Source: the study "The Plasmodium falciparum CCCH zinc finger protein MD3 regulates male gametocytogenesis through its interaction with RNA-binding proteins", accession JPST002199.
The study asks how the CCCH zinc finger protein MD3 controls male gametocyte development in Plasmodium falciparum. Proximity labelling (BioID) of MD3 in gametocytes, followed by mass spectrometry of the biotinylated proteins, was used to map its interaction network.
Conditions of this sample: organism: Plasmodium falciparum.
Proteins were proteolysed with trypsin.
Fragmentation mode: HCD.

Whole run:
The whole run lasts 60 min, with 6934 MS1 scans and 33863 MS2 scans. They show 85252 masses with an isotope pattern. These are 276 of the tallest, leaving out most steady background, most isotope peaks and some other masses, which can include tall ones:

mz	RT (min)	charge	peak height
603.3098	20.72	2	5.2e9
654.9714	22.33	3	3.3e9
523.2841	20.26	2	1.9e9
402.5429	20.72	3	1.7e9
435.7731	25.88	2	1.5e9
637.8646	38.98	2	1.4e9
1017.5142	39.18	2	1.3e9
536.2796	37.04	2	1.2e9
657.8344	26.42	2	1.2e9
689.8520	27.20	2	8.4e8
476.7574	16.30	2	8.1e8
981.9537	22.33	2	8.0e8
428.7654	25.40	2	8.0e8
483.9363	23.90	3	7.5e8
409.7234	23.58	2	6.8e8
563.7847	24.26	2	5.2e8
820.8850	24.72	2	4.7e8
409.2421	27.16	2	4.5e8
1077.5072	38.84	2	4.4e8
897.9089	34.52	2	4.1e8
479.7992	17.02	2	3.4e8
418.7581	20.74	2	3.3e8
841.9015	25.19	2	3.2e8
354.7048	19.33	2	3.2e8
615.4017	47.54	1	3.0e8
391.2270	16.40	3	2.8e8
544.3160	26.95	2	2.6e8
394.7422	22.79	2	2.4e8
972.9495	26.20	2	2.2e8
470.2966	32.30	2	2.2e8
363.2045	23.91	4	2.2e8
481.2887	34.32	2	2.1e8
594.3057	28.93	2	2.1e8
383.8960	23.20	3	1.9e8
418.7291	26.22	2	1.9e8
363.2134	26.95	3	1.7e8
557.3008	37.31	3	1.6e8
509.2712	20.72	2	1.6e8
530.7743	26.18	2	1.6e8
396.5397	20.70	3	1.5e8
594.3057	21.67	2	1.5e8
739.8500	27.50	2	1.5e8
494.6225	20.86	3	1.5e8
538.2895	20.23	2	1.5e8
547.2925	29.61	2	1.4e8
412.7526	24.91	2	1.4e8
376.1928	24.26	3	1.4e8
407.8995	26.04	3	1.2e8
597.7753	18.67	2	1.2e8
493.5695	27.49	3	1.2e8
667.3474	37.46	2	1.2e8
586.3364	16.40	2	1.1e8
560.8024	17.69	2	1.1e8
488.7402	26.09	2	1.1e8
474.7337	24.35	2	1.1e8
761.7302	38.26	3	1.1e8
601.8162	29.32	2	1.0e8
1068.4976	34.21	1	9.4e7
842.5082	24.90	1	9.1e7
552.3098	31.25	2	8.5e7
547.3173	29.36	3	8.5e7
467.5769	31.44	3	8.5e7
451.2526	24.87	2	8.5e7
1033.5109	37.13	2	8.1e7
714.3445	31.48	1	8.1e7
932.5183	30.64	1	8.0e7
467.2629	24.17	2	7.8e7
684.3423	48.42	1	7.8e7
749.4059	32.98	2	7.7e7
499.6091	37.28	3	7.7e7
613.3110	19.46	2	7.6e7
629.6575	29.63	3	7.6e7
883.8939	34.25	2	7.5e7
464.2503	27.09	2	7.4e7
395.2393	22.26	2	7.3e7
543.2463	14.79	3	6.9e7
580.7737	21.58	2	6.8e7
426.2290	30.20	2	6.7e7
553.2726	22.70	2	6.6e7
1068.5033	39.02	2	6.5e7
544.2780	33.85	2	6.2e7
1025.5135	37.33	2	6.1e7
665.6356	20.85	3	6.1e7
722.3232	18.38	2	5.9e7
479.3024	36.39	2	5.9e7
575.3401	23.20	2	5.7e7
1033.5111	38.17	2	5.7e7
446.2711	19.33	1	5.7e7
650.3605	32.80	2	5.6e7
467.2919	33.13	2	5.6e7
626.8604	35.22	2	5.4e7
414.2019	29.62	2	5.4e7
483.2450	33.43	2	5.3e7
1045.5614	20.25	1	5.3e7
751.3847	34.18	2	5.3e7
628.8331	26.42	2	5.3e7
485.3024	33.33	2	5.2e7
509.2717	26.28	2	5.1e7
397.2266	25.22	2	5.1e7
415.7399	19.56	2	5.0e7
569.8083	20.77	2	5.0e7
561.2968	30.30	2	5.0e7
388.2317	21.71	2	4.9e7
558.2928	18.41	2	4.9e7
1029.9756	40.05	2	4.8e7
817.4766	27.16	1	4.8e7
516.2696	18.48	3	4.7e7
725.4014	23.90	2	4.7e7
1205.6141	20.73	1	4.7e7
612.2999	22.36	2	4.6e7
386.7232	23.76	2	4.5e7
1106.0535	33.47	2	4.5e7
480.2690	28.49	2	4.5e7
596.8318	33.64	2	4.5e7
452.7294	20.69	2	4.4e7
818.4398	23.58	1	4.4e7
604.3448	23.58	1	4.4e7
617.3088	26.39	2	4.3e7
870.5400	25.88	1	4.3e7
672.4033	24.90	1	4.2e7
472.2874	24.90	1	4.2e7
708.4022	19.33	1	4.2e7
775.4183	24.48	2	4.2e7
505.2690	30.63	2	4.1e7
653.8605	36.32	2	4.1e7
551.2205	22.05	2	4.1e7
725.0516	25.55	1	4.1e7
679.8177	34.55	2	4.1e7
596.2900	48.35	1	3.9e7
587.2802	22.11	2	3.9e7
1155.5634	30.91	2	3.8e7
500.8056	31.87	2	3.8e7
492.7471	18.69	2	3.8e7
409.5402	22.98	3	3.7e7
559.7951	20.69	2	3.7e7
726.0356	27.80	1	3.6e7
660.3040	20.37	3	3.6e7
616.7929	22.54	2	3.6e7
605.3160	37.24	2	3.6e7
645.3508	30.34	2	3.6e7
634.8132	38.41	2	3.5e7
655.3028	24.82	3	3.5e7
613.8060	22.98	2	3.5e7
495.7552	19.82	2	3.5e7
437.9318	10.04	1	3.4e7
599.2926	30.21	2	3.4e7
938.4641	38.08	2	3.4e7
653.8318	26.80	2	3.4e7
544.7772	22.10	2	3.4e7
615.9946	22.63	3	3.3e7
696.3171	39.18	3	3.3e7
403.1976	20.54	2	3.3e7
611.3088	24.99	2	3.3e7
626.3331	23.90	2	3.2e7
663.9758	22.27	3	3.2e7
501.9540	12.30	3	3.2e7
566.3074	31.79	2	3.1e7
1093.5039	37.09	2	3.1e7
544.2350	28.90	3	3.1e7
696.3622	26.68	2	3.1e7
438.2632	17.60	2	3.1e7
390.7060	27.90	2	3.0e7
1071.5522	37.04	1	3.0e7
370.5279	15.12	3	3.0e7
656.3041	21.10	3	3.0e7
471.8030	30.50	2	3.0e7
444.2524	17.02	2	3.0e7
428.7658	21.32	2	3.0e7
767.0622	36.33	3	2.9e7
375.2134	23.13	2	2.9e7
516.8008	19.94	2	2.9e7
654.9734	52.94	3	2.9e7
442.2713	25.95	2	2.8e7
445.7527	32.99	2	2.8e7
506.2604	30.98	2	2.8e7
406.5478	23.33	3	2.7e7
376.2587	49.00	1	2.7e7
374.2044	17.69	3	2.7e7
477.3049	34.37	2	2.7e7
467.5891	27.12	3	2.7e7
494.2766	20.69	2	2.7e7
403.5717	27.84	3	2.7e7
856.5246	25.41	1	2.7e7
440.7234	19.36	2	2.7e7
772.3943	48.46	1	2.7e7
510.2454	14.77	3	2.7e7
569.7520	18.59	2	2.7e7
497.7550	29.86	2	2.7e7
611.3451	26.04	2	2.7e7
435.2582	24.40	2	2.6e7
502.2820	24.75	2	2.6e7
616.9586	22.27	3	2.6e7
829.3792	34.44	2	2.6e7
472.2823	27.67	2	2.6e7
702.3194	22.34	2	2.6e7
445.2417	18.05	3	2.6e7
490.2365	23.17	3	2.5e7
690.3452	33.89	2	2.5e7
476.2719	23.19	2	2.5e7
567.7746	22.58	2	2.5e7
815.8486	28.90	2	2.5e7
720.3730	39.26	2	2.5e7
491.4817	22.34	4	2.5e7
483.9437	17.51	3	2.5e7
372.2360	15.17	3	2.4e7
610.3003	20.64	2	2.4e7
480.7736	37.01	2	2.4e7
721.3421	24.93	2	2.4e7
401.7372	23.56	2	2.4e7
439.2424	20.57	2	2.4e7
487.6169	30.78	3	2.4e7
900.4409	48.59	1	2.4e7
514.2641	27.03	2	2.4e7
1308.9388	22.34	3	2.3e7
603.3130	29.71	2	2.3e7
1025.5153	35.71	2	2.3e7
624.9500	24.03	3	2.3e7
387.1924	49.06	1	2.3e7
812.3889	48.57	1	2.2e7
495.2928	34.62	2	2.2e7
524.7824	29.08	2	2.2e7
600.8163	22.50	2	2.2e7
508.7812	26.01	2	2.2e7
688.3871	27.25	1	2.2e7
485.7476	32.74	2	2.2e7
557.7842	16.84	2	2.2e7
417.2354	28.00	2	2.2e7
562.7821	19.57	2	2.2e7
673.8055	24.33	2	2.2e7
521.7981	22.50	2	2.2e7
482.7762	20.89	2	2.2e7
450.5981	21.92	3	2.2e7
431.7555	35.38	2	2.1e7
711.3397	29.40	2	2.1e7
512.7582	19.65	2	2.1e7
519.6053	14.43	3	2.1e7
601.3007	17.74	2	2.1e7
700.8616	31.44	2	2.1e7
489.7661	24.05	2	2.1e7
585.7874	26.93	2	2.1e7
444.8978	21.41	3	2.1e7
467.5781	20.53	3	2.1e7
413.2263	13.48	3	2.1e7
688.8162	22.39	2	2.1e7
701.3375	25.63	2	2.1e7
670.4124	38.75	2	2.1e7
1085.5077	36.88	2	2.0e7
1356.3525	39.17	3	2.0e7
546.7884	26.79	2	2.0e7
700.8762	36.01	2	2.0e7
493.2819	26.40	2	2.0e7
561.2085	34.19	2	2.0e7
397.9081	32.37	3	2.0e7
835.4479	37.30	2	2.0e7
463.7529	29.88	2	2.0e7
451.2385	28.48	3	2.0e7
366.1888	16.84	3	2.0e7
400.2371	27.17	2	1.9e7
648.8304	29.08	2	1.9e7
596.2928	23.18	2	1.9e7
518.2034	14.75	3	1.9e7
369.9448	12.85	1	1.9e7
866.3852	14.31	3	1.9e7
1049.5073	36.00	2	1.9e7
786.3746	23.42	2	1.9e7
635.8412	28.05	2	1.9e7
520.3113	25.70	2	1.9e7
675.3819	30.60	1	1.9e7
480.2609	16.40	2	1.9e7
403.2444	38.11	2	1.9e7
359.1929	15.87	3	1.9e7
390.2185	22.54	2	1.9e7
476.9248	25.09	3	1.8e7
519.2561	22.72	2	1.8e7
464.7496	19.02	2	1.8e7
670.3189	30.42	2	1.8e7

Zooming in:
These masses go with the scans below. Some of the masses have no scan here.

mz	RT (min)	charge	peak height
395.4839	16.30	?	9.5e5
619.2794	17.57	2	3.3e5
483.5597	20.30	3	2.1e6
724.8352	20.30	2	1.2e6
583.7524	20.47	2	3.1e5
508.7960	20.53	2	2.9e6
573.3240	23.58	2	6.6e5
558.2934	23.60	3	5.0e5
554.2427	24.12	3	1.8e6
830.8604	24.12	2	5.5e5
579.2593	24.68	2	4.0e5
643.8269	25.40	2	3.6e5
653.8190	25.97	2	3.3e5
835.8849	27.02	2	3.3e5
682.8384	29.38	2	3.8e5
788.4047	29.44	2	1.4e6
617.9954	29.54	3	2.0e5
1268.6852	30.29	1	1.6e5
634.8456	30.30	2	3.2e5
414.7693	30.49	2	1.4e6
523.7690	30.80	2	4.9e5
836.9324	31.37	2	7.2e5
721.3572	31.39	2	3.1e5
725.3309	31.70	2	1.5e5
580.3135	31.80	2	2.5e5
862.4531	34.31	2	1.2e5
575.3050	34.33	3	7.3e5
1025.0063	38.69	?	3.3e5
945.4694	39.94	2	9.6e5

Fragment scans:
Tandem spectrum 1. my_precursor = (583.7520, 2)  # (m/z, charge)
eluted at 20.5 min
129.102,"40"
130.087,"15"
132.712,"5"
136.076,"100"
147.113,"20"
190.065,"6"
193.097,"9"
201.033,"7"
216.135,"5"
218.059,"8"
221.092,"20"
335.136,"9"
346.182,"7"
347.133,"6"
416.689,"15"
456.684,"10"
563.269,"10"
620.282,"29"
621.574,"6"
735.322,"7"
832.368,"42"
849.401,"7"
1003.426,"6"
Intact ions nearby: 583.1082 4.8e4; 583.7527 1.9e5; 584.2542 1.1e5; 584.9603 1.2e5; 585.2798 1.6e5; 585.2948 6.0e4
Potential peptides:
1) YGNPDGPGMMK [0.99]
Fragment ions:
129.102,"40" <y1-H2O>
130.087,"15" <y1-NH3>
132.712,"5" <unassigned>
136.076,"100" <immonium Y>
147.113,"20" <y1>
190.065,"6" <unassigned>
193.097,"9" <a2>
201.033,"7" <unassigned>
216.135,"5" <unassigned>
218.059,"8" <unassigned>
221.092,"20" <b2>
335.136,"9" <b3>
346.182,"7" <unassigned>
347.133,"6" <unassigned>
416.689,"15" <y8^2>
456.684,"10" <unassigned>
563.269,"10" <y5>
620.282,"29" <unassigned>
621.574,"6" <unassigned>
735.322,"7" <y7>
832.368,"42" <y8>
849.401,"7" <unassigned>
1003.426,"6" <y10>

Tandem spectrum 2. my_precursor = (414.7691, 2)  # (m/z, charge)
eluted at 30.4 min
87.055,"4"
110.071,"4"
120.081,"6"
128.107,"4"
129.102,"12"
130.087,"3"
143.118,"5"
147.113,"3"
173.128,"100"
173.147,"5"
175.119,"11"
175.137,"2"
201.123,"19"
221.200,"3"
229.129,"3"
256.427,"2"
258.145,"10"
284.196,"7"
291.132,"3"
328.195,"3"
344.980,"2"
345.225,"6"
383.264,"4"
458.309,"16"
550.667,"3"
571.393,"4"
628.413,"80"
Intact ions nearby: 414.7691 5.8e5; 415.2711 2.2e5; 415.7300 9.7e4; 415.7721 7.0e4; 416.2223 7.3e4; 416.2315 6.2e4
Potential peptides:
1) SIGLIVAR [0.90]
Fragment ions:
87.055,"4" <unassigned>
110.071,"4" <unassigned>
120.081,"6" <unassigned>
128.107,"4" <unassigned>
129.102,"12" <unassigned>
130.087,"3" <unassigned>
143.118,"5" <unassigned>
147.113,"3" <unassigned>
173.128,"100" <a2>
173.147,"5" <unassigned>
175.119,"11" <y1>
175.137,"2" <unassigned>
201.123,"19" <b2>
221.200,"3" <unassigned>
229.129,"3" <y2-NH3>
256.427,"2" <unassigned>
258.145,"10" <b3>
284.196,"7" <internal IGL>
291.132,"3" <unassigned>
328.195,"3" <y3-NH3>
344.980,"2" <unassigned>
345.225,"6" <y3>
383.264,"4" <internal GLIV>
458.309,"16" <y4>
550.667,"3" <unassigned>
571.393,"4" <y5>
628.413,"80" <y6>

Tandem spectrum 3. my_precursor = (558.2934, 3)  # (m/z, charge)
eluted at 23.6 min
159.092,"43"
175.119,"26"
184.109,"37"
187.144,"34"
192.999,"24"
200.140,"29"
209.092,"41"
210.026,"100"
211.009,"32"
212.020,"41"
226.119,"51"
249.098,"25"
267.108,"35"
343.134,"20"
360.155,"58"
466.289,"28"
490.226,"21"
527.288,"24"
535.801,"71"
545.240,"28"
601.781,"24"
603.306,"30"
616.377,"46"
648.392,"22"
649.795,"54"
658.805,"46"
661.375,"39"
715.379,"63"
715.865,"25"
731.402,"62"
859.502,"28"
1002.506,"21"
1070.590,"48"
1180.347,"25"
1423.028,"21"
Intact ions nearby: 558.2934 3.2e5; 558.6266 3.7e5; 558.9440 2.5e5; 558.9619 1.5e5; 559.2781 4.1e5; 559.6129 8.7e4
Potential peptides:
1) DKPFDPNKDSIIQR [0.90]
Fragment ions:
159.092,"43" <unassigned>
175.119,"26" <y1>
184.109,"37" <unassigned>
187.144,"34" <unassigned>
192.999,"24" <unassigned>
200.140,"29" <unassigned>
209.092,"41" <unassigned>
210.026,"100" <unassigned>
211.009,"32" <unassigned>
212.020,"41" <unassigned>
226.119,"51" <b2-H2O>
249.098,"25" <unassigned>
267.108,"35" <unassigned>
343.134,"20" <unassigned>
360.155,"58" <internal PFD>
466.289,"28" <unassigned>
490.226,"21" <unassigned>
527.288,"24" <y9-NH3^2>
535.801,"71" <y9^2>
545.240,"28" <unassigned>
601.781,"24" <unassigned>
603.306,"30" <unassigned>
616.377,"46" <y5>
648.392,"22" <unassigned>
649.795,"54" <unassigned>
658.805,"46" <unassigned>
661.375,"39" <unassigned>
715.379,"63" <y12^2>
715.865,"25" <unassigned>
731.402,"62" <y6>
859.502,"28" <y7>
1002.506,"21" <unassigned>
1070.590,"48" <y9>
1180.347,"25" <unassigned>
1423.028,"21" <unassigned>

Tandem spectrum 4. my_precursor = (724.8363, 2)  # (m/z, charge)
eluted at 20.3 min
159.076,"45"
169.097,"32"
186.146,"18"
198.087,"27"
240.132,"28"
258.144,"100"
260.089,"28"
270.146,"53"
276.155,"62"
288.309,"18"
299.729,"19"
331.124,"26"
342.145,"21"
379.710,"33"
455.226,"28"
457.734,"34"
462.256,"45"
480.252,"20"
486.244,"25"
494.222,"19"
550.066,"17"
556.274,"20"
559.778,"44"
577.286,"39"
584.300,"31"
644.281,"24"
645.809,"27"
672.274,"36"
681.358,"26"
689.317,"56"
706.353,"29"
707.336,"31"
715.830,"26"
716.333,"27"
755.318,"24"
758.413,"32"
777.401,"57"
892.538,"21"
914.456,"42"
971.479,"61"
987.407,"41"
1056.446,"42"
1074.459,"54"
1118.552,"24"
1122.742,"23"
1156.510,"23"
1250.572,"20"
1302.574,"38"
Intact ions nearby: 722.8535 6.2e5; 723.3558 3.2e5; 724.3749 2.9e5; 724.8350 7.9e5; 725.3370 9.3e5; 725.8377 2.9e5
Potential peptides:
1) ASGDFGHTVDSVEK [0.99]
Fragment ions:
159.076,"45" <b2>
169.097,"32" <unassigned>
186.146,"18" <unassigned>
198.087,"27" <b3-H2O>
240.132,"28" <unassigned>
258.144,"100" <y2-H2O>
260.089,"28" <internal SGD>
270.146,"53" <unassigned>
276.155,"62" <y2>
288.309,"18" <unassigned>
299.729,"19" <unassigned>
331.124,"26" <b4>
342.145,"21" <unassigned>
379.710,"33" <unassigned>
455.226,"28" <unassigned>
457.734,"34" <y8^2>
462.256,"45" <y4>
480.252,"20" <unassigned>
486.244,"25" <y9^2>
494.222,"19" <b10^2>
550.066,"17" <unassigned>
556.274,"20" <unassigned>
559.778,"44" <y10^2>
577.286,"39" <y5>
584.300,"31" <unassigned>
644.281,"24" <a7>
645.809,"27" <y12^2>
672.274,"36" <b7>
681.358,"26" <unassigned>
689.317,"56" <y13^2>
706.353,"29" <unassigned>
707.336,"31" <unassigned>
715.830,"26" <precursor-H2O^2>
716.333,"27" <precursor-NH3^2>
755.318,"24" <b8-H2O>
758.413,"32" <unassigned>
777.401,"57" <y7>
892.538,"21" <unassigned>
914.456,"42" <y8>
971.479,"61" <y9>
987.407,"41" <b10>
1056.446,"42" <b11-H2O>
1074.459,"54" <b11>
1118.552,"24" <y10>
1122.742,"23" <unassigned>
1156.510,"23" <unassigned>
1250.572,"20" <unassigned>
1302.574,"38" <b13>

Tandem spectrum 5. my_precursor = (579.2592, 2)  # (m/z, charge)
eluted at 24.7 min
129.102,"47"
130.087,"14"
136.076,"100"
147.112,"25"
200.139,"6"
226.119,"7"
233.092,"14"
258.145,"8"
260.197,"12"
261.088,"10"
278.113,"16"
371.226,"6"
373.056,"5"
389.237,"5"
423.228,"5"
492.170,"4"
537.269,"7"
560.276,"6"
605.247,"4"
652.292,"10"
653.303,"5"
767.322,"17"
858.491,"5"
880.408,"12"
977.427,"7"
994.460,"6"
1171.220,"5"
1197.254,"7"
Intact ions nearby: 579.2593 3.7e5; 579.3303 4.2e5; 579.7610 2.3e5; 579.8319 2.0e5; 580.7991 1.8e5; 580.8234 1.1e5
Potential peptides:
1) YNIDDNFEK [0.99]
Fragment ions:
129.102,"47" <y1-H2O>
130.087,"14" <y1-NH3>
136.076,"100" <immonium Y>
147.112,"25" <y1>
200.139,"6" <unassigned>
226.119,"7" <unassigned>
233.092,"14" <unassigned>
258.145,"8" <y2-H2O>
260.197,"12" <unassigned>
261.088,"10" <b2-NH3>
278.113,"16" <b2>
371.226,"6" <unassigned>
373.056,"5" <unassigned>
389.237,"5" <unassigned>
423.228,"5" <y3>
492.170,"4" <internal DDNF>
537.269,"7" <y4>
560.276,"6" <unassigned>
605.247,"4" <unassigned>
652.292,"10" <y5>
653.303,"5" <unassigned>
767.322,"17" <y6>
858.491,"5" <unassigned>
880.408,"12" <y7>
977.427,"7" <y8-NH3>
994.460,"6" <y8>
1171.220,"5" <unassigned>
1197.254,"7" <unassigned>

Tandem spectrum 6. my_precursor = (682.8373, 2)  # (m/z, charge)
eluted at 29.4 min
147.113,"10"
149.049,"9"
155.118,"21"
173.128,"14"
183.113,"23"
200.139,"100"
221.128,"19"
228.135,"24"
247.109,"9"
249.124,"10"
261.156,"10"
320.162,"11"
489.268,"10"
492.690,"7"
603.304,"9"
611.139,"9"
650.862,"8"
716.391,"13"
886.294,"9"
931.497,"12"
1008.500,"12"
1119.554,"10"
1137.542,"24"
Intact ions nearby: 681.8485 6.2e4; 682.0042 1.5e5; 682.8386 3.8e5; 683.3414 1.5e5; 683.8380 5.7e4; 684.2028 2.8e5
Potential peptides:
1) NIEYELNDLNK [0.99]
Fragment ions:
147.113,"10" <y1>
149.049,"9" <unassigned>
155.118,"21" <unassigned>
173.128,"14" <unassigned>
183.113,"23" <unassigned>
200.139,"100" <a2>
221.128,"19" <unassigned>
228.135,"24" <b2>
247.109,"9" <unassigned>
249.124,"10" <unassigned>
261.156,"10" <y2>
320.162,"11" <unassigned>
489.268,"10" <y4>
492.690,"7" <unassigned>
603.304,"9" <y5>
611.139,"9" <unassigned>
650.862,"8" <unassigned>
716.391,"13" <y6>
886.294,"9" <unassigned>
931.497,"12" <unassigned>
1008.500,"12" <y8>
1119.554,"10" <unassigned>
1137.542,"24" <y9>

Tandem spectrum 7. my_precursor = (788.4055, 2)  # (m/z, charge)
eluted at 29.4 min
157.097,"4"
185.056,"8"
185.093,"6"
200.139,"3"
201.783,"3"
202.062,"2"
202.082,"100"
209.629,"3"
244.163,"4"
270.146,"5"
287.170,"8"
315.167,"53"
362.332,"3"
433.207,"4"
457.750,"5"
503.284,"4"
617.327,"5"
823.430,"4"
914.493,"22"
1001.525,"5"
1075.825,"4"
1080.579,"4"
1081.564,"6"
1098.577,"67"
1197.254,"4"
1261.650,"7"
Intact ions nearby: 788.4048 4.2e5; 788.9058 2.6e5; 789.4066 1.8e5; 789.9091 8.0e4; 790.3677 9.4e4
Potential peptides:
1) SNLYPSPSINNIEK [0.99]
Fragment ions:
157.097,"4" <internal PS-CO>
185.056,"8" <b2-NH3>
185.093,"6" <internal PS>
200.139,"3" <unassigned>
201.783,"3" <unassigned>
202.062,"2" <unassigned>
202.082,"100" <b2>
209.629,"3" <unassigned>
244.163,"4" <unassigned>
270.146,"5" <unassigned>
287.170,"8" <a3>
315.167,"53" <b3>
362.332,"3" <unassigned>
433.207,"4" <unassigned>
457.750,"5" <y8^2>
503.284,"4" <y4>
617.327,"5" <y5>
823.430,"4" <unassigned>
914.493,"22" <y8>
1001.525,"5" <y9>
1075.825,"4" <unassigned>
1080.579,"4" <y10-H2O>
1081.564,"6" <y10-NH3>
1098.577,"67" <y10>
1197.254,"4" <unassigned>
1261.650,"7" <y11>

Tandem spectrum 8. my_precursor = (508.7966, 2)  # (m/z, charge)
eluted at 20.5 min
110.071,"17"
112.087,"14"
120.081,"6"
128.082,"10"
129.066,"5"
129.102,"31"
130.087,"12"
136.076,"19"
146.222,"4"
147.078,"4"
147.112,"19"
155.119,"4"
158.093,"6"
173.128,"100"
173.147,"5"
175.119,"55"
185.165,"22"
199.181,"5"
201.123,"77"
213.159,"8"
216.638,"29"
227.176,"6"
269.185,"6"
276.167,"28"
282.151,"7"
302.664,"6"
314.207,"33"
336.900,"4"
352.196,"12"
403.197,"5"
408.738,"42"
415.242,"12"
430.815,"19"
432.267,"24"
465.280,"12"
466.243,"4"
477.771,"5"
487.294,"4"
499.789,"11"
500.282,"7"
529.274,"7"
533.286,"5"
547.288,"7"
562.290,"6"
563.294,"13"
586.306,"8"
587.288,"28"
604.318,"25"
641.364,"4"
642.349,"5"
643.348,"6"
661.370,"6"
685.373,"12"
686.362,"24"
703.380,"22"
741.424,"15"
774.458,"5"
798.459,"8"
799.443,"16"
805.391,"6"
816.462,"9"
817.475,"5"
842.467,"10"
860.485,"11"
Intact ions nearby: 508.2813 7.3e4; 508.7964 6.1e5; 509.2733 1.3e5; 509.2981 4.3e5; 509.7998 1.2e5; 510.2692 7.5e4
Potential peptides:
1) SLLVGDTRR [0.99]
Fragment ions:
110.071,"17" <unassigned>
112.087,"14" <immonium R-NH3>
120.081,"6" <unassigned>
128.082,"10" <unassigned>
129.066,"5" <unassigned>
129.102,"31" <unassigned>
130.087,"12" <unassigned>
136.076,"19" <unassigned>
146.222,"4" <unassigned>
147.078,"4" <unassigned>
147.112,"19" <unassigned>
155.119,"4" <unassigned>
158.093,"6" <y1-NH3>
173.128,"100" <a2>
173.147,"5" <unassigned>
175.119,"55" <y1>
185.165,"22" <internal LV-CO>
199.181,"5" <internal LL-CO>
201.123,"77" <b2>
213.159,"8" <internal LV>
216.638,"29" <unassigned>
227.176,"6" <internal LL>
269.185,"6" <unassigned>
276.167,"28" <unassigned>
282.151,"7" <unassigned>
302.664,"6" <y5^2>
314.207,"33" <b3>
336.900,"4" <unassigned>
352.196,"12" <y6^2>
403.197,"5" <unassigned>
408.738,"42" <y7^2>
415.242,"12" <y3-NH3>
430.815,"19" <unassigned>
432.267,"24" <y3>
465.280,"12" <y8^2>
466.243,"4" <unassigned>
477.771,"5" <unassigned>
487.294,"4" <unassigned>
499.789,"11" <precursor-H2O^2>
500.282,"7" <precursor-NH3^2>
529.274,"7" <y4-H2O>
533.286,"5" <unassigned>
547.288,"7" <y4>
562.290,"6" <unassigned>
563.294,"13" <unassigned>
586.306,"8" <y5-H2O>
587.288,"28" <y5-NH3>
604.318,"25" <y5>
641.364,"4" <unassigned>
642.349,"5" <unassigned>
643.348,"6" <unassigned>
661.370,"6" <unassigned>
685.373,"12" <y6-H2O>
686.362,"24" <b7>
703.380,"22" <y6>
741.424,"15" <unassigned>
774.458,"5" <unassigned>
798.459,"8" <y7-H2O>
799.443,"16" <y7-NH3>
805.391,"6" <unassigned>
816.462,"9" <y7>
817.475,"5" <unassigned>
842.467,"10" <b8>
860.485,"11" <unassigned>

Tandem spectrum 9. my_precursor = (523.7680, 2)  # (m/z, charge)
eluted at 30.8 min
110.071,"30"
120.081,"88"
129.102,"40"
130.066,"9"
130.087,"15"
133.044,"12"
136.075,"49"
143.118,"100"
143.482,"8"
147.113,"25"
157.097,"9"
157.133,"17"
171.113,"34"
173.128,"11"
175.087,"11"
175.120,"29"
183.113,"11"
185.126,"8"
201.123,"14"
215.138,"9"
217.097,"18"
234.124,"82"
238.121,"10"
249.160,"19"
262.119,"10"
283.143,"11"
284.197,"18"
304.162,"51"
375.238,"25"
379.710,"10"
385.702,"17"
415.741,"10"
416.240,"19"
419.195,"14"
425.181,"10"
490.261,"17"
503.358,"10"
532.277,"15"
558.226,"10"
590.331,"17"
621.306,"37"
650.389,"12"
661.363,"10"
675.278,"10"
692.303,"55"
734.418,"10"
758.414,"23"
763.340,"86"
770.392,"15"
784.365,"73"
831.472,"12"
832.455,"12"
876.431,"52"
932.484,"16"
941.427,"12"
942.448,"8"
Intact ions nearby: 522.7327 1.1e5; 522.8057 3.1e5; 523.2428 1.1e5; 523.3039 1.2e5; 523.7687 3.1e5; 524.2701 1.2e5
Potential peptides:
1) GILAC[Carbamidomethyl]LDER [0.99]
Fragment ions:
110.071,"30" <unassigned>
120.081,"88" <unassigned>
129.102,"40" <unassigned>
130.066,"9" <unassigned>
130.087,"15" <unassigned>
133.044,"12" <immonium C(cam)>
136.075,"49" <unassigned>
143.118,"100" <a2>
143.482,"8" <unassigned>
147.113,"25" <unassigned>
157.097,"9" <unassigned>
157.133,"17" <unassigned>
171.113,"34" <b2>
173.128,"11" <unassigned>
175.087,"11" <unassigned>
175.120,"29" <y1>
183.113,"11" <unassigned>
185.126,"8" <unassigned>
201.123,"14" <unassigned>
215.138,"9" <unassigned>
217.097,"18" <unassigned>
234.124,"82" <unassigned>
238.121,"10" <unassigned>
249.160,"19" <unassigned>
262.119,"10" <unassigned>
283.143,"11" <unassigned>
284.197,"18" <b3>
304.162,"51" <y2>
375.238,"25" <unassigned>
379.710,"10" <unassigned>
385.702,"17" <unassigned>
415.741,"10" <unassigned>
416.240,"19" <unassigned>
419.195,"14" <y3>
425.181,"10" <unassigned>
490.261,"17" <unassigned>
503.358,"10" <unassigned>
532.277,"15" <y4>
558.226,"10" <unassigned>
590.331,"17" <unassigned>
621.306,"37" <unassigned>
650.389,"12" <unassigned>
661.363,"10" <unassigned>
675.278,"10" <y5-NH3>
692.303,"55" <y5>
734.418,"10" <unassigned>
758.414,"23" <unassigned>
763.340,"86" <y6>
770.392,"15" <unassigned>
784.365,"73" <unassigned>
831.472,"12" <unassigned>
832.455,"12" <unassigned>
876.431,"52" <y7>
932.484,"16" <unassigned>
941.427,"12" <unassigned>
942.448,"8" <unassigned>
Probable second peptide in the scan: NFYMDLSR (2+), giving b2 (262.119), y3 (375.238), b3 (425.181), y4 (490.261), y5 (621.306), y6 (784.365)

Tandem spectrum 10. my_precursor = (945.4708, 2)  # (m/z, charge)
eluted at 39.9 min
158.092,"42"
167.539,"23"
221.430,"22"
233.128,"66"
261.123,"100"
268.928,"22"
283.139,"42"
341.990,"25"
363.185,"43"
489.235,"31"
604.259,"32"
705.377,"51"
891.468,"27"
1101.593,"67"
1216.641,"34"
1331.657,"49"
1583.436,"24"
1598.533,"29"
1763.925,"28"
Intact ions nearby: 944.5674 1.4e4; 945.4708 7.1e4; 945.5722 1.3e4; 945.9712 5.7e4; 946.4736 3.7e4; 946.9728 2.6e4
Potential peptides:
1) NAPYIDDPLWGSVVTDK [0.90]
Fragment ions:
158.092,"42" <a2>
167.539,"23" <unassigned>
221.430,"22" <unassigned>
233.128,"66" <internal PY-CO>
261.123,"100" <internal PY>
268.928,"22" <unassigned>
283.139,"42" <b3>
341.990,"25" <unassigned>
363.185,"43" <y3>
489.235,"31" <internal PYID>
604.259,"32" <internal PYIDD>
705.377,"51" <y7>
891.468,"27" <y8>
1101.593,"67" <y10>
1216.641,"34" <y11>
1331.657,"49" <y12>
1583.436,"24" <unassigned>
1598.533,"29" <unassigned>
1763.925,"28" <unassigned>

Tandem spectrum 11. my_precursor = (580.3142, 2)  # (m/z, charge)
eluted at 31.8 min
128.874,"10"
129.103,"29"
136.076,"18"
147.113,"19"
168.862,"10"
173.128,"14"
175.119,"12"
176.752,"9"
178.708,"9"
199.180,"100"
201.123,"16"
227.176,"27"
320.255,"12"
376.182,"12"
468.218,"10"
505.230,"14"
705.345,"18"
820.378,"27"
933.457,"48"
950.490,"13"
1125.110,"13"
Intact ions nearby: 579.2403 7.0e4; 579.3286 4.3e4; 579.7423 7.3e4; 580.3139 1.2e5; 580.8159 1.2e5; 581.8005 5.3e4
Potential peptides:
1) LILDSLENDK [0.99]
Fragment ions:
128.874,"10" <unassigned>
129.103,"29" <y1-H2O>
136.076,"18" <unassigned>
147.113,"19" <y1>
168.862,"10" <unassigned>
173.128,"14" <internal SL-CO>
175.119,"12" <unassigned>
176.752,"9" <unassigned>
178.708,"9" <unassigned>
199.180,"100" <a2>
201.123,"16" <internal SL>
227.176,"27" <b2>
320.255,"12" <unassigned>
376.182,"12" <y3>
468.218,"10" <unassigned>
505.230,"14" <y4>
705.345,"18" <y6>
820.378,"27" <y7>
933.457,"48" <y8>
950.490,"13" <unassigned>
1125.110,"13" <unassigned>

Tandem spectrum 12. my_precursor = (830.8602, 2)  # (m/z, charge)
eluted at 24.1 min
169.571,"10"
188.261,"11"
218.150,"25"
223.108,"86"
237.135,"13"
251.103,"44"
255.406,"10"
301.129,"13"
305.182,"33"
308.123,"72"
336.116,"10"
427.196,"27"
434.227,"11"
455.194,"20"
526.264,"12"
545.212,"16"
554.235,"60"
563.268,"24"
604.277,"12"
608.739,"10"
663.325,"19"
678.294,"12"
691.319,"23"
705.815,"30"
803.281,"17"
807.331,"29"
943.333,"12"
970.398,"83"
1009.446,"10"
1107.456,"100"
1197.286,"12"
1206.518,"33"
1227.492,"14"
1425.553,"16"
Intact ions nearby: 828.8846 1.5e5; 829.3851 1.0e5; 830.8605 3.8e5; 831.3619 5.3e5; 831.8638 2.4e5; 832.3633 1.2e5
Potential peptides:
1) SYGFVHYEDEESAK [0.99]
Fragment ions:
169.571,"10" <unassigned>
188.261,"11" <unassigned>
218.150,"25" <y2>
223.108,"86" <a2>
237.135,"13" <internal VH>
251.103,"44" <b2>
255.406,"10" <unassigned>
301.129,"13" <internal HY>
305.182,"33" <y3>
308.123,"72" <b3>
336.116,"10" <unassigned>
427.196,"27" <a4>
434.227,"11" <y4>
455.194,"20" <b4>
526.264,"12" <unassigned>
545.212,"16" <unassigned>
554.235,"60" <y9^2>
563.268,"24" <y5>
604.277,"12" <unassigned>
608.739,"10" <unassigned>
663.325,"19" <a6>
678.294,"12" <y6>
691.319,"23" <b6>
705.815,"30" <y12^2>
803.281,"17" <unassigned>
807.331,"29" <y7>
943.333,"12" <unassigned>
970.398,"83" <y8>
1009.446,"10" <unassigned>
1107.456,"100" <y9>
1197.286,"12" <unassigned>
1206.518,"33" <y10>
1227.492,"14" <b10>
1425.553,"16" <b12-H2O>

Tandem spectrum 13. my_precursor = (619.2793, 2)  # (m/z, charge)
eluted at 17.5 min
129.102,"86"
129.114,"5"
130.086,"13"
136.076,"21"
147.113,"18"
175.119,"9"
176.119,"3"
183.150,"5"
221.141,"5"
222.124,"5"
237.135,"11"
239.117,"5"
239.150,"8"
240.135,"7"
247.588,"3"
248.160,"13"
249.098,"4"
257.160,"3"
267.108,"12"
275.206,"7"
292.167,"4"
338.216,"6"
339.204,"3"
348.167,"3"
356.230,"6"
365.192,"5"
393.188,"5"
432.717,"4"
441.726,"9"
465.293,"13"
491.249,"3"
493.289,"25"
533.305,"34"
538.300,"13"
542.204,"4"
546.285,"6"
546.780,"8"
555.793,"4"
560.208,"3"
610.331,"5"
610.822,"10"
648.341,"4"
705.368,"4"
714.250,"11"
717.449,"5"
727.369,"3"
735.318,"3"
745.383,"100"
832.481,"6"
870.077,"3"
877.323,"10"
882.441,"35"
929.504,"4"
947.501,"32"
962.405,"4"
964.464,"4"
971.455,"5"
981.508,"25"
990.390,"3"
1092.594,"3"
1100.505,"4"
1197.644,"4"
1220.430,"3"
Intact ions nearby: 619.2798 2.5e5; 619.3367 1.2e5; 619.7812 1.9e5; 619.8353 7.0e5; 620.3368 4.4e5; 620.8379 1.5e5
Potential peptides:
1) HEMNSDYITK [0.99]
Fragment ions:
129.102,"86" <y1-H2O>
129.114,"5" <unassigned>
130.086,"13" <y1-NH3>
136.076,"21" <immonium Y>
147.113,"18" <y1>
175.119,"9" <unassigned>
176.119,"3" <unassigned>
183.150,"5" <unassigned>
221.141,"5" <unassigned>
222.124,"5" <unassigned>
237.135,"11" <unassigned>
239.117,"5" <a2>
239.150,"8" <unassigned>
240.135,"7" <unassigned>
247.588,"3" <unassigned>
248.160,"13" <y2>
249.098,"4" <b2-H2O>
257.160,"3" <unassigned>
267.108,"12" <b2>
275.206,"7" <unassigned>
292.167,"4" <unassigned>
338.216,"6" <unassigned>
339.204,"3" <unassigned>
348.167,"3" <unassigned>
356.230,"6" <unassigned>
365.192,"5" <unassigned>
393.188,"5" <unassigned>
432.717,"4" <unassigned>
441.726,"9" <unassigned>
465.293,"13" <unassigned>
491.249,"3" <unassigned>
493.289,"25" <unassigned>
533.305,"34" <unassigned>
538.300,"13" <unassigned>
542.204,"4" <unassigned>
546.285,"6" <unassigned>
546.780,"8" <unassigned>
555.793,"4" <unassigned>
560.208,"3" <unassigned>
610.331,"5" <unassigned>
610.822,"10" <unassigned>
648.341,"4" <unassigned>
705.368,"4" <unassigned>
714.250,"11" <b6>
717.449,"5" <unassigned>
727.369,"3" <unassigned>
735.318,"3" <unassigned>
745.383,"100" <unassigned>
832.481,"6" <unassigned>
870.077,"3" <unassigned>
877.323,"10" <b7>
882.441,"35" <unassigned>
929.504,"4" <unassigned>
947.501,"32" <unassigned>
962.405,"4" <a8>
964.464,"4" <unassigned>
971.455,"5" <y8>
981.508,"25" <unassigned>
990.390,"3" <b8>
1092.594,"3" <unassigned>
1100.505,"4" <y9>
1197.644,"4" <unassigned>
1220.430,"3" <unassigned>
Probable second peptide in the scan: YKDDLESIKK (2+), giving y2 (275.206), b2 (292.167), y6 (717.449), y7 (832.481), y8 (947.501), b8 (964.464)

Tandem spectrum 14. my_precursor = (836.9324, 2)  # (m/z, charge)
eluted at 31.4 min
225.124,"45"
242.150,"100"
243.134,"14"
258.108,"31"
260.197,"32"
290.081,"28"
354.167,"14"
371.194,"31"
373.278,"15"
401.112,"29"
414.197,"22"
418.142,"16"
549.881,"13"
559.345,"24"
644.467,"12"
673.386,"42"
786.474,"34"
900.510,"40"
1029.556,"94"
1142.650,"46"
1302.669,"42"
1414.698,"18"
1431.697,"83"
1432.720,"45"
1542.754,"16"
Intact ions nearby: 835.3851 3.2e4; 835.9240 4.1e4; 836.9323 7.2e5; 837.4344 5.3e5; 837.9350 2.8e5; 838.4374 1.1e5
Potential peptides:
1) IQEC[Carbamidomethyl]IENINGEIIK [0.99]
Fragment ions:
225.124,"45" <b2-NH3>
242.150,"100" <b2>
243.134,"14" <internal IE>
258.108,"31" <internal QE>
260.197,"32" <y2>
290.081,"28" <internal EC[Carbamidomethyl]>
354.167,"14" <b3-NH3>
371.194,"31" <b3>
373.278,"15" <y3>
401.112,"29" <unassigned>
414.197,"22" <internal INGE>
418.142,"16" <internal QEC[Carbamidomethyl]>
549.881,"13" <unassigned>
559.345,"24" <y5>
644.467,"12" <unassigned>
673.386,"42" <y6>
786.474,"34" <y7>
900.510,"40" <y8>
1029.556,"94" <y9>
1142.650,"46" <y10>
1302.669,"42" <y11>
1414.698,"18" <y12-NH3>
1431.697,"83" <y12>
1432.720,"45" <unassigned>
1542.754,"16" <y13-NH3>

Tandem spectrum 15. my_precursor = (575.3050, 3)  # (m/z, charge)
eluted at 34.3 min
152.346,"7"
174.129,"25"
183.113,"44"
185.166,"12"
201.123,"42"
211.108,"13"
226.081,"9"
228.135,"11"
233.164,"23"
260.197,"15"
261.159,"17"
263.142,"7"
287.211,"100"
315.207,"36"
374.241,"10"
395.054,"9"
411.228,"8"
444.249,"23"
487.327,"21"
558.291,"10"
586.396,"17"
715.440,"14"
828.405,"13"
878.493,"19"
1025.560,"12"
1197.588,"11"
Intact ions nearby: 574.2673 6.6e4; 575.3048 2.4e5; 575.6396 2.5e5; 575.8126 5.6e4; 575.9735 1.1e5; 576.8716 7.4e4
Potential peptides:
1) EVNNNKFYEVLNLK [0.99]
Fragment ions:
152.346,"7" <unassigned>
174.129,"25" <unassigned>
183.113,"44" <unassigned>
185.166,"12" <unassigned>
201.123,"42" <a2>
211.108,"13" <b2-H2O>
226.081,"9" <unassigned>
228.135,"11" <unassigned>
233.164,"23" <unassigned>
260.197,"15" <y2>
261.159,"17" <unassigned>
263.142,"7" <unassigned>
287.211,"100" <unassigned>
315.207,"36" <unassigned>
374.241,"10" <y3>
395.054,"9" <unassigned>
411.228,"8" <unassigned>
444.249,"23" <unassigned>
487.327,"21" <y4>
558.291,"10" <unassigned>
586.396,"17" <y5>
715.440,"14" <y6>
828.405,"13" <b7-H2O>
878.493,"19" <y7>
1025.560,"12" <y8>
1197.588,"11" <unassigned>

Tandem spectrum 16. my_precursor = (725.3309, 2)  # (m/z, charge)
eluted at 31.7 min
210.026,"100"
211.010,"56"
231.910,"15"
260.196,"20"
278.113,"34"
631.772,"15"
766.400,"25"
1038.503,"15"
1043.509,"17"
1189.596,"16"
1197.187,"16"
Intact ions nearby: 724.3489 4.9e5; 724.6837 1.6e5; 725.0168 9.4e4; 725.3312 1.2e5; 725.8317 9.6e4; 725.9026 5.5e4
Potential peptides:
1) YNENYYDDILK [0.90]
Fragment ions:
210.026,"100" <unassigned>
211.010,"56" <unassigned>
231.910,"15" <unassigned>
260.196,"20" <y2>
278.113,"34" <b2>
631.772,"15" <unassigned>
766.400,"25" <y6>
1038.503,"15" <unassigned>
1043.509,"17" <y8>
1189.596,"16" <unassigned>
1197.187,"16" <unassigned>

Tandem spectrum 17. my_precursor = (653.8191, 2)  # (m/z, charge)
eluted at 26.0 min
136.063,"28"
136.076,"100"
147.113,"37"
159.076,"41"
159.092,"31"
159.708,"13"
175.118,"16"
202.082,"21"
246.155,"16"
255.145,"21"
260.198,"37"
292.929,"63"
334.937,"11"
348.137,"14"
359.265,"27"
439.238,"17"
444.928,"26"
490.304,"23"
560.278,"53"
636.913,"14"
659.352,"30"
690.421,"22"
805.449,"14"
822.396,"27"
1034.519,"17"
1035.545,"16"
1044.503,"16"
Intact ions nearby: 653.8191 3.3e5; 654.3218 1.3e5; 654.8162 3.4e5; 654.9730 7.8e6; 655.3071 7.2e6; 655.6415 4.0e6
Potential peptides:
1) SANDNDTVMVIK [0.99]
Fragment ions:
136.063,"28" <unassigned>
136.076,"100" <unassigned>
147.113,"37" <y1>
159.076,"41" <b2>
159.092,"31" <unassigned>
159.708,"13" <unassigned>
175.118,"16" <unassigned>
202.082,"21" <unassigned>
246.155,"16" <unassigned>
255.145,"21" <unassigned>
260.198,"37" <y2>
292.929,"63" <unassigned>
334.937,"11" <unassigned>
348.137,"14" <unassigned>
359.265,"27" <y3>
439.238,"17" <unassigned>
444.928,"26" <unassigned>
490.304,"23" <y4>
560.278,"53" <unassigned>
636.913,"14" <unassigned>
659.352,"30" <unassigned>
690.421,"22" <y6>
805.449,"14" <y7>
822.396,"27" <unassigned>
1034.519,"17" <y9>
1035.545,"16" <unassigned>
1044.503,"16" <unassigned>

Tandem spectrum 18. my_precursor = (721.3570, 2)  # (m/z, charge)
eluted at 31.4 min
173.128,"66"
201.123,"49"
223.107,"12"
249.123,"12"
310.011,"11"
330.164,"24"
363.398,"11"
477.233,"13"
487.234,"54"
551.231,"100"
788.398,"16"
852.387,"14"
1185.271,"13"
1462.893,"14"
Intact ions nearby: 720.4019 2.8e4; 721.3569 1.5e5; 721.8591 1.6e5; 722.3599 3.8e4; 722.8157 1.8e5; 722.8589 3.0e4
Potential peptides:
1) TVEFITTVPC[Carbamidomethyl]M[Oxidation]K [0.90]
Fragment ions:
173.128,"66" <a2>
201.123,"49" <b2>
223.107,"12" <unassigned>
249.123,"12" <unassigned>
310.011,"11" <unassigned>
330.164,"24" <b3>
363.398,"11" <unassigned>
477.233,"13" <b4>
487.234,"54" <y4-CH4SO>
551.231,"100" <y4>
788.398,"16" <y7-CH4SO>
852.387,"14" <y7>
1185.271,"13" <unassigned>
1462.893,"14" <unassigned>

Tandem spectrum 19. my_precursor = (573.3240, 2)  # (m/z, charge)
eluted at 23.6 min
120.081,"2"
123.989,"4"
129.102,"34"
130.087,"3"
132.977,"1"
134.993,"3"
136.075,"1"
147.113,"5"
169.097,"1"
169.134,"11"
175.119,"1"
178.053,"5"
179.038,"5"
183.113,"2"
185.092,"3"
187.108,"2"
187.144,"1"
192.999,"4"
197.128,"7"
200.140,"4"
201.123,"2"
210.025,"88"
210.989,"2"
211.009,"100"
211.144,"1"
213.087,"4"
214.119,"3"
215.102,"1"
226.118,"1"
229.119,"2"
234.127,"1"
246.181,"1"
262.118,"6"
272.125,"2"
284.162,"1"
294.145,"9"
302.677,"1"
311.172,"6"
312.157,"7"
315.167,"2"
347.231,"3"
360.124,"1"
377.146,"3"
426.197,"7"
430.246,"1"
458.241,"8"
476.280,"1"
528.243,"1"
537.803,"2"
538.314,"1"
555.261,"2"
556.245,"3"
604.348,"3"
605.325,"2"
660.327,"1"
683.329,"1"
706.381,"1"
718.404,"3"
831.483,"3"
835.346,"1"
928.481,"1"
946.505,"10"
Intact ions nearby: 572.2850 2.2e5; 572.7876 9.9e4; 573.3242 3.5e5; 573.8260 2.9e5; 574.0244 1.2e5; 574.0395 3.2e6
Potential peptides:
1) AKDILEETVK [0.90]
Fragment ions:
120.081,"2" <unassigned>
123.989,"4" <unassigned>
129.102,"34" <y1-H2O>
130.087,"3" <y1-NH3>
132.977,"1" <unassigned>
134.993,"3" <unassigned>
136.075,"1" <unassigned>
147.113,"5" <y1>
169.097,"1" <unassigned>
169.134,"11" <unassigned>
175.119,"1" <unassigned>
178.053,"5" <unassigned>
179.038,"5" <unassigned>
183.113,"2" <b2-NH3>
185.092,"3" <unassigned>
187.108,"2" <unassigned>
187.144,"1" <unassigned>
192.999,"4" <unassigned>
197.128,"7" <unassigned>
200.140,"4" <b2>
201.123,"2" <unassigned>
210.025,"88" <unassigned>
210.989,"2" <unassigned>
211.009,"100" <unassigned>
211.144,"1" <unassigned>
213.087,"4" <unassigned>
214.119,"3" <unassigned>
215.102,"1" <unassigned>
226.118,"1" <unassigned>
229.119,"2" <unassigned>
234.127,"1" <unassigned>
246.181,"1" <y2>
262.118,"6" <unassigned>
272.125,"2" <unassigned>
284.162,"1" <unassigned>
294.145,"9" <unassigned>
302.677,"1" <unassigned>
311.172,"6" <unassigned>
312.157,"7" <unassigned>
315.167,"2" <b3>
347.231,"3" <y3>
360.124,"1" <unassigned>
377.146,"3" <unassigned>
426.197,"7" <unassigned>
430.246,"1" <unassigned>
458.241,"8" <unassigned>
476.280,"1" <y4>
528.243,"1" <unassigned>
537.803,"2" <y9^2>
538.314,"1" <unassigned>
555.261,"2" <unassigned>
556.245,"3" <unassigned>
604.348,"3" <unassigned>
605.325,"2" <y5>
660.327,"1" <unassigned>
683.329,"1" <unassigned>
706.381,"1" <unassigned>
718.404,"3" <y6>
831.483,"3" <y7>
835.346,"1" <unassigned>
928.481,"1" <y8-H2O>
946.505,"10" <y8>

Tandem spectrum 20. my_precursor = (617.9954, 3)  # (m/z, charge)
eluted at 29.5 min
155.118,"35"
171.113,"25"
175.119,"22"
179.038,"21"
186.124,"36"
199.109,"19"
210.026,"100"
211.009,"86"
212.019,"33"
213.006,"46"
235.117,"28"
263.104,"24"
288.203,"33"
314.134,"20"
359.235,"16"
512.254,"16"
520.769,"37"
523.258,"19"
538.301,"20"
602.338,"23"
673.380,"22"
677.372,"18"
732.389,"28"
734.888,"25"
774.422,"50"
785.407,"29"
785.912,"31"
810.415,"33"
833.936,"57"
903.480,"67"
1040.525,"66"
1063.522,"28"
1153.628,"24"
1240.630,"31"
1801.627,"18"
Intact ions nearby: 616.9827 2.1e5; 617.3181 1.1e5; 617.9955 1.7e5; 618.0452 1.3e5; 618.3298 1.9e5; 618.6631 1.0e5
Potential peptides:
1) GKPTDLSIHETAWGLAR [0.99]
Fragment ions:
155.118,"35" <unassigned>
171.113,"25" <internal GL>
175.119,"22" <y1>
179.038,"21" <unassigned>
186.124,"36" <b2>
199.109,"19" <internal PT>
210.026,"100" <unassigned>
211.009,"86" <unassigned>
212.019,"33" <unassigned>
213.006,"46" <unassigned>
235.117,"28" <unassigned>
263.104,"24" <unassigned>
288.203,"33" <unassigned>
314.134,"20" <internal PTD>
359.235,"16" <y3>
512.254,"16" <y9-NH3^2>
520.769,"37" <y9^2>
523.258,"19" <unassigned>
538.301,"20" <unassigned>
602.338,"23" <y5>
673.380,"22" <y6>
677.372,"18" <y12^2>
732.389,"28" <unassigned>
734.888,"25" <y13^2>
774.422,"50" <y7>
785.407,"29" <y14^2>
785.912,"31" <y14^2 iso1>
810.415,"33" <unassigned>
833.936,"57" <y15^2>
903.480,"67" <y8>
1040.525,"66" <y9>
1063.522,"28" <unassigned>
1153.628,"24" <y10>
1240.630,"31" <y11>
1801.627,"18" <unassigned>

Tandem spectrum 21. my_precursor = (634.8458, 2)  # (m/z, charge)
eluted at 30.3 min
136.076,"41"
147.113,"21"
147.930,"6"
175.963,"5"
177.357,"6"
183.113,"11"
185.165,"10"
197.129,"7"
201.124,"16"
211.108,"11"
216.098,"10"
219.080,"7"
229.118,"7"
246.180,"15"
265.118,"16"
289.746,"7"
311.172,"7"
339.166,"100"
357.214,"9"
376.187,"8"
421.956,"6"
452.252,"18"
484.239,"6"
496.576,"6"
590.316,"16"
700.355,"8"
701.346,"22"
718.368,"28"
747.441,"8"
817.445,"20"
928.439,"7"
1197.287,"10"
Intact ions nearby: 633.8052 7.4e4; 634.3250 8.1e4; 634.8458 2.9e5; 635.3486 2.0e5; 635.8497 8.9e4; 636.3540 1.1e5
Potential peptides:
1) [Gln->pyro-Glu]-QVQLVQSGAEVK [0.99]
Fragment ions:
136.076,"41" <unassigned>
147.113,"21" <y1>
147.930,"6" <unassigned>
175.963,"5" <unassigned>
177.357,"6" <unassigned>
183.113,"11" <a2>
185.165,"10" <unassigned>
197.129,"7" <unassigned>
201.124,"16" <internal EV-CO>
211.108,"11" <b2>
216.098,"10" <internal QS>
219.080,"7" <unassigned>
229.118,"7" <internal EV>
246.180,"15" <y2>
265.118,"16" <unassigned>
289.746,"7" <unassigned>
311.172,"7" <a3>
339.166,"100" <b3>
357.214,"9" <y3-H2O>
376.187,"8" <unassigned>
421.956,"6" <unassigned>
452.252,"18" <b4>
484.239,"6" <unassigned>
496.576,"6" <unassigned>
590.316,"16" <y6>
700.355,"8" <y7-H2O>
701.346,"22" <y7-NH3>
718.368,"28" <y7>
747.441,"8" <unassigned>
817.445,"20" <y8>
928.439,"7" <unassigned>
1197.287,"10" <unassigned>

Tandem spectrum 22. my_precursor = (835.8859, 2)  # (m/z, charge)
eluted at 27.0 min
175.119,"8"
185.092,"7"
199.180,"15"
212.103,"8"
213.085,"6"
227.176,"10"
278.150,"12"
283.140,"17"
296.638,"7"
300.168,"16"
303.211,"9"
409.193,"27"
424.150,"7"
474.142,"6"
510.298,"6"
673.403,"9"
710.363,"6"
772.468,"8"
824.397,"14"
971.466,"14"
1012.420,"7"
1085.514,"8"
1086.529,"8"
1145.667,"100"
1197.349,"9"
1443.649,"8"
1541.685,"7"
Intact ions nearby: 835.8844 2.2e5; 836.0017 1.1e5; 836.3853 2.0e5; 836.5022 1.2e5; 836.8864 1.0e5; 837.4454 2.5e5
Potential peptides:
1) QTNNQNFNSTIMMK [0.90]
Fragment ions:
175.119,"8" <unassigned>
185.092,"7" <unassigned>
199.180,"15" <unassigned>
212.103,"8" <b2-H2O>
213.085,"6" <b2-NH3>
227.176,"10" <unassigned>
278.150,"12" <y2>
283.140,"17" <unassigned>
296.638,"7" <unassigned>
300.168,"16" <unassigned>
303.211,"9" <unassigned>
409.193,"27" <y3>
424.150,"7" <unassigned>
474.142,"6" <unassigned>
510.298,"6" <unassigned>
673.403,"9" <unassigned>
710.363,"6" <y6>
772.468,"8" <unassigned>
824.397,"14" <y7>
971.466,"14" <y8>
1012.420,"7" <unassigned>
1085.514,"8" <y9>
1086.529,"8" <unassigned>
1145.667,"100" <unassigned>
1197.349,"9" <unassigned>
1443.649,"8" <unassigned>
1541.685,"7" <unassigned>

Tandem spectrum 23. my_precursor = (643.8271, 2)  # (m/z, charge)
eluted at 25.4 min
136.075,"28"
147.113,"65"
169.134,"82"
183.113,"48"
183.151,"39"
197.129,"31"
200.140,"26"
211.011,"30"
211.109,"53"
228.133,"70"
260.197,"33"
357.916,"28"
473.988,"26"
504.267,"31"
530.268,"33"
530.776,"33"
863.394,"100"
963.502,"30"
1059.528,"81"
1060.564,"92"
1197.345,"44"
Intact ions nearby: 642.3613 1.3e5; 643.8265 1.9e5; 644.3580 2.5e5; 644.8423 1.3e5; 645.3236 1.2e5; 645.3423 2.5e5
Potential peptides:
1) LNPVTEEEDLK [0.95]
Fragment ions:
136.075,"28" <unassigned>
147.113,"65" <y1>
169.134,"82" <internal PV-CO>
183.113,"48" <unassigned>
183.151,"39" <unassigned>
197.129,"31" <internal PV>
200.140,"26" <a2>
211.011,"30" <unassigned>
211.109,"53" <b2-NH3>
228.133,"70" <b2>
260.197,"33" <y2>
357.916,"28" <unassigned>
473.988,"26" <unassigned>
504.267,"31" <y4>
530.268,"33" <y9^2>
530.776,"33" <unassigned>
863.394,"100" <y7>
963.502,"30" <unassigned>
1059.528,"81" <y9>
1060.564,"92" <unassigned>
1197.345,"44" <unassigned>

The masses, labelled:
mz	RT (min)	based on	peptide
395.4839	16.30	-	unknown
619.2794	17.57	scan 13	HEMNSDYITK
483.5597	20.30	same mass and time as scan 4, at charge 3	ASGDFGHTVDSVEK
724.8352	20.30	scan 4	ASGDFGHTVDSVEK
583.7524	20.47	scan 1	YGNPDGPGMMK
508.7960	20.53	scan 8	SLLVGDTRR
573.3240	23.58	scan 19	AKDILEETVK
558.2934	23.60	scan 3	DKPFDPNKDSIIQR
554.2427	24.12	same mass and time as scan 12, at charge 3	SYGFVHYEDEESAK
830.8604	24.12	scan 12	SYGFVHYEDEESAK
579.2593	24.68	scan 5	YNIDDNFEK
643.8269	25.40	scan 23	LNPVTEEEDLK
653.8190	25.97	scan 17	SANDNDTVMVIK
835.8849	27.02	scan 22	QTNNQNFNSTIMMK
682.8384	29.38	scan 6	NIEYELNDLNK
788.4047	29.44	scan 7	SNLYPSPSINNIEK
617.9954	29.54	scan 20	GKPTDLSIHETAWGLAR
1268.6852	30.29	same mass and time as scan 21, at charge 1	[Gln->pyro-Glu]-QVQLVQSGAEVK
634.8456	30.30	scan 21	[Gln->pyro-Glu]-QVQLVQSGAEVK
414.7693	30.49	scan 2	SIGLIVAR
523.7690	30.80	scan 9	GILAC[Carbamidomethyl]LDER
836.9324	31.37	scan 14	IQEC[Carbamidomethyl]IENINGEIIK
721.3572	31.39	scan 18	TVEFITTVPC[Carbamidomethyl]M[Oxidation]K
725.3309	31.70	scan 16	YNENYYDDILK
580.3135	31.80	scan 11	LILDSLENDK
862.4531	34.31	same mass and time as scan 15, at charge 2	EVNNNKFYEVLNLK
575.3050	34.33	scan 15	EVNNNKFYEVLNLK
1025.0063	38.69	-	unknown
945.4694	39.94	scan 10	NAPYIDDPLWGSVVTDK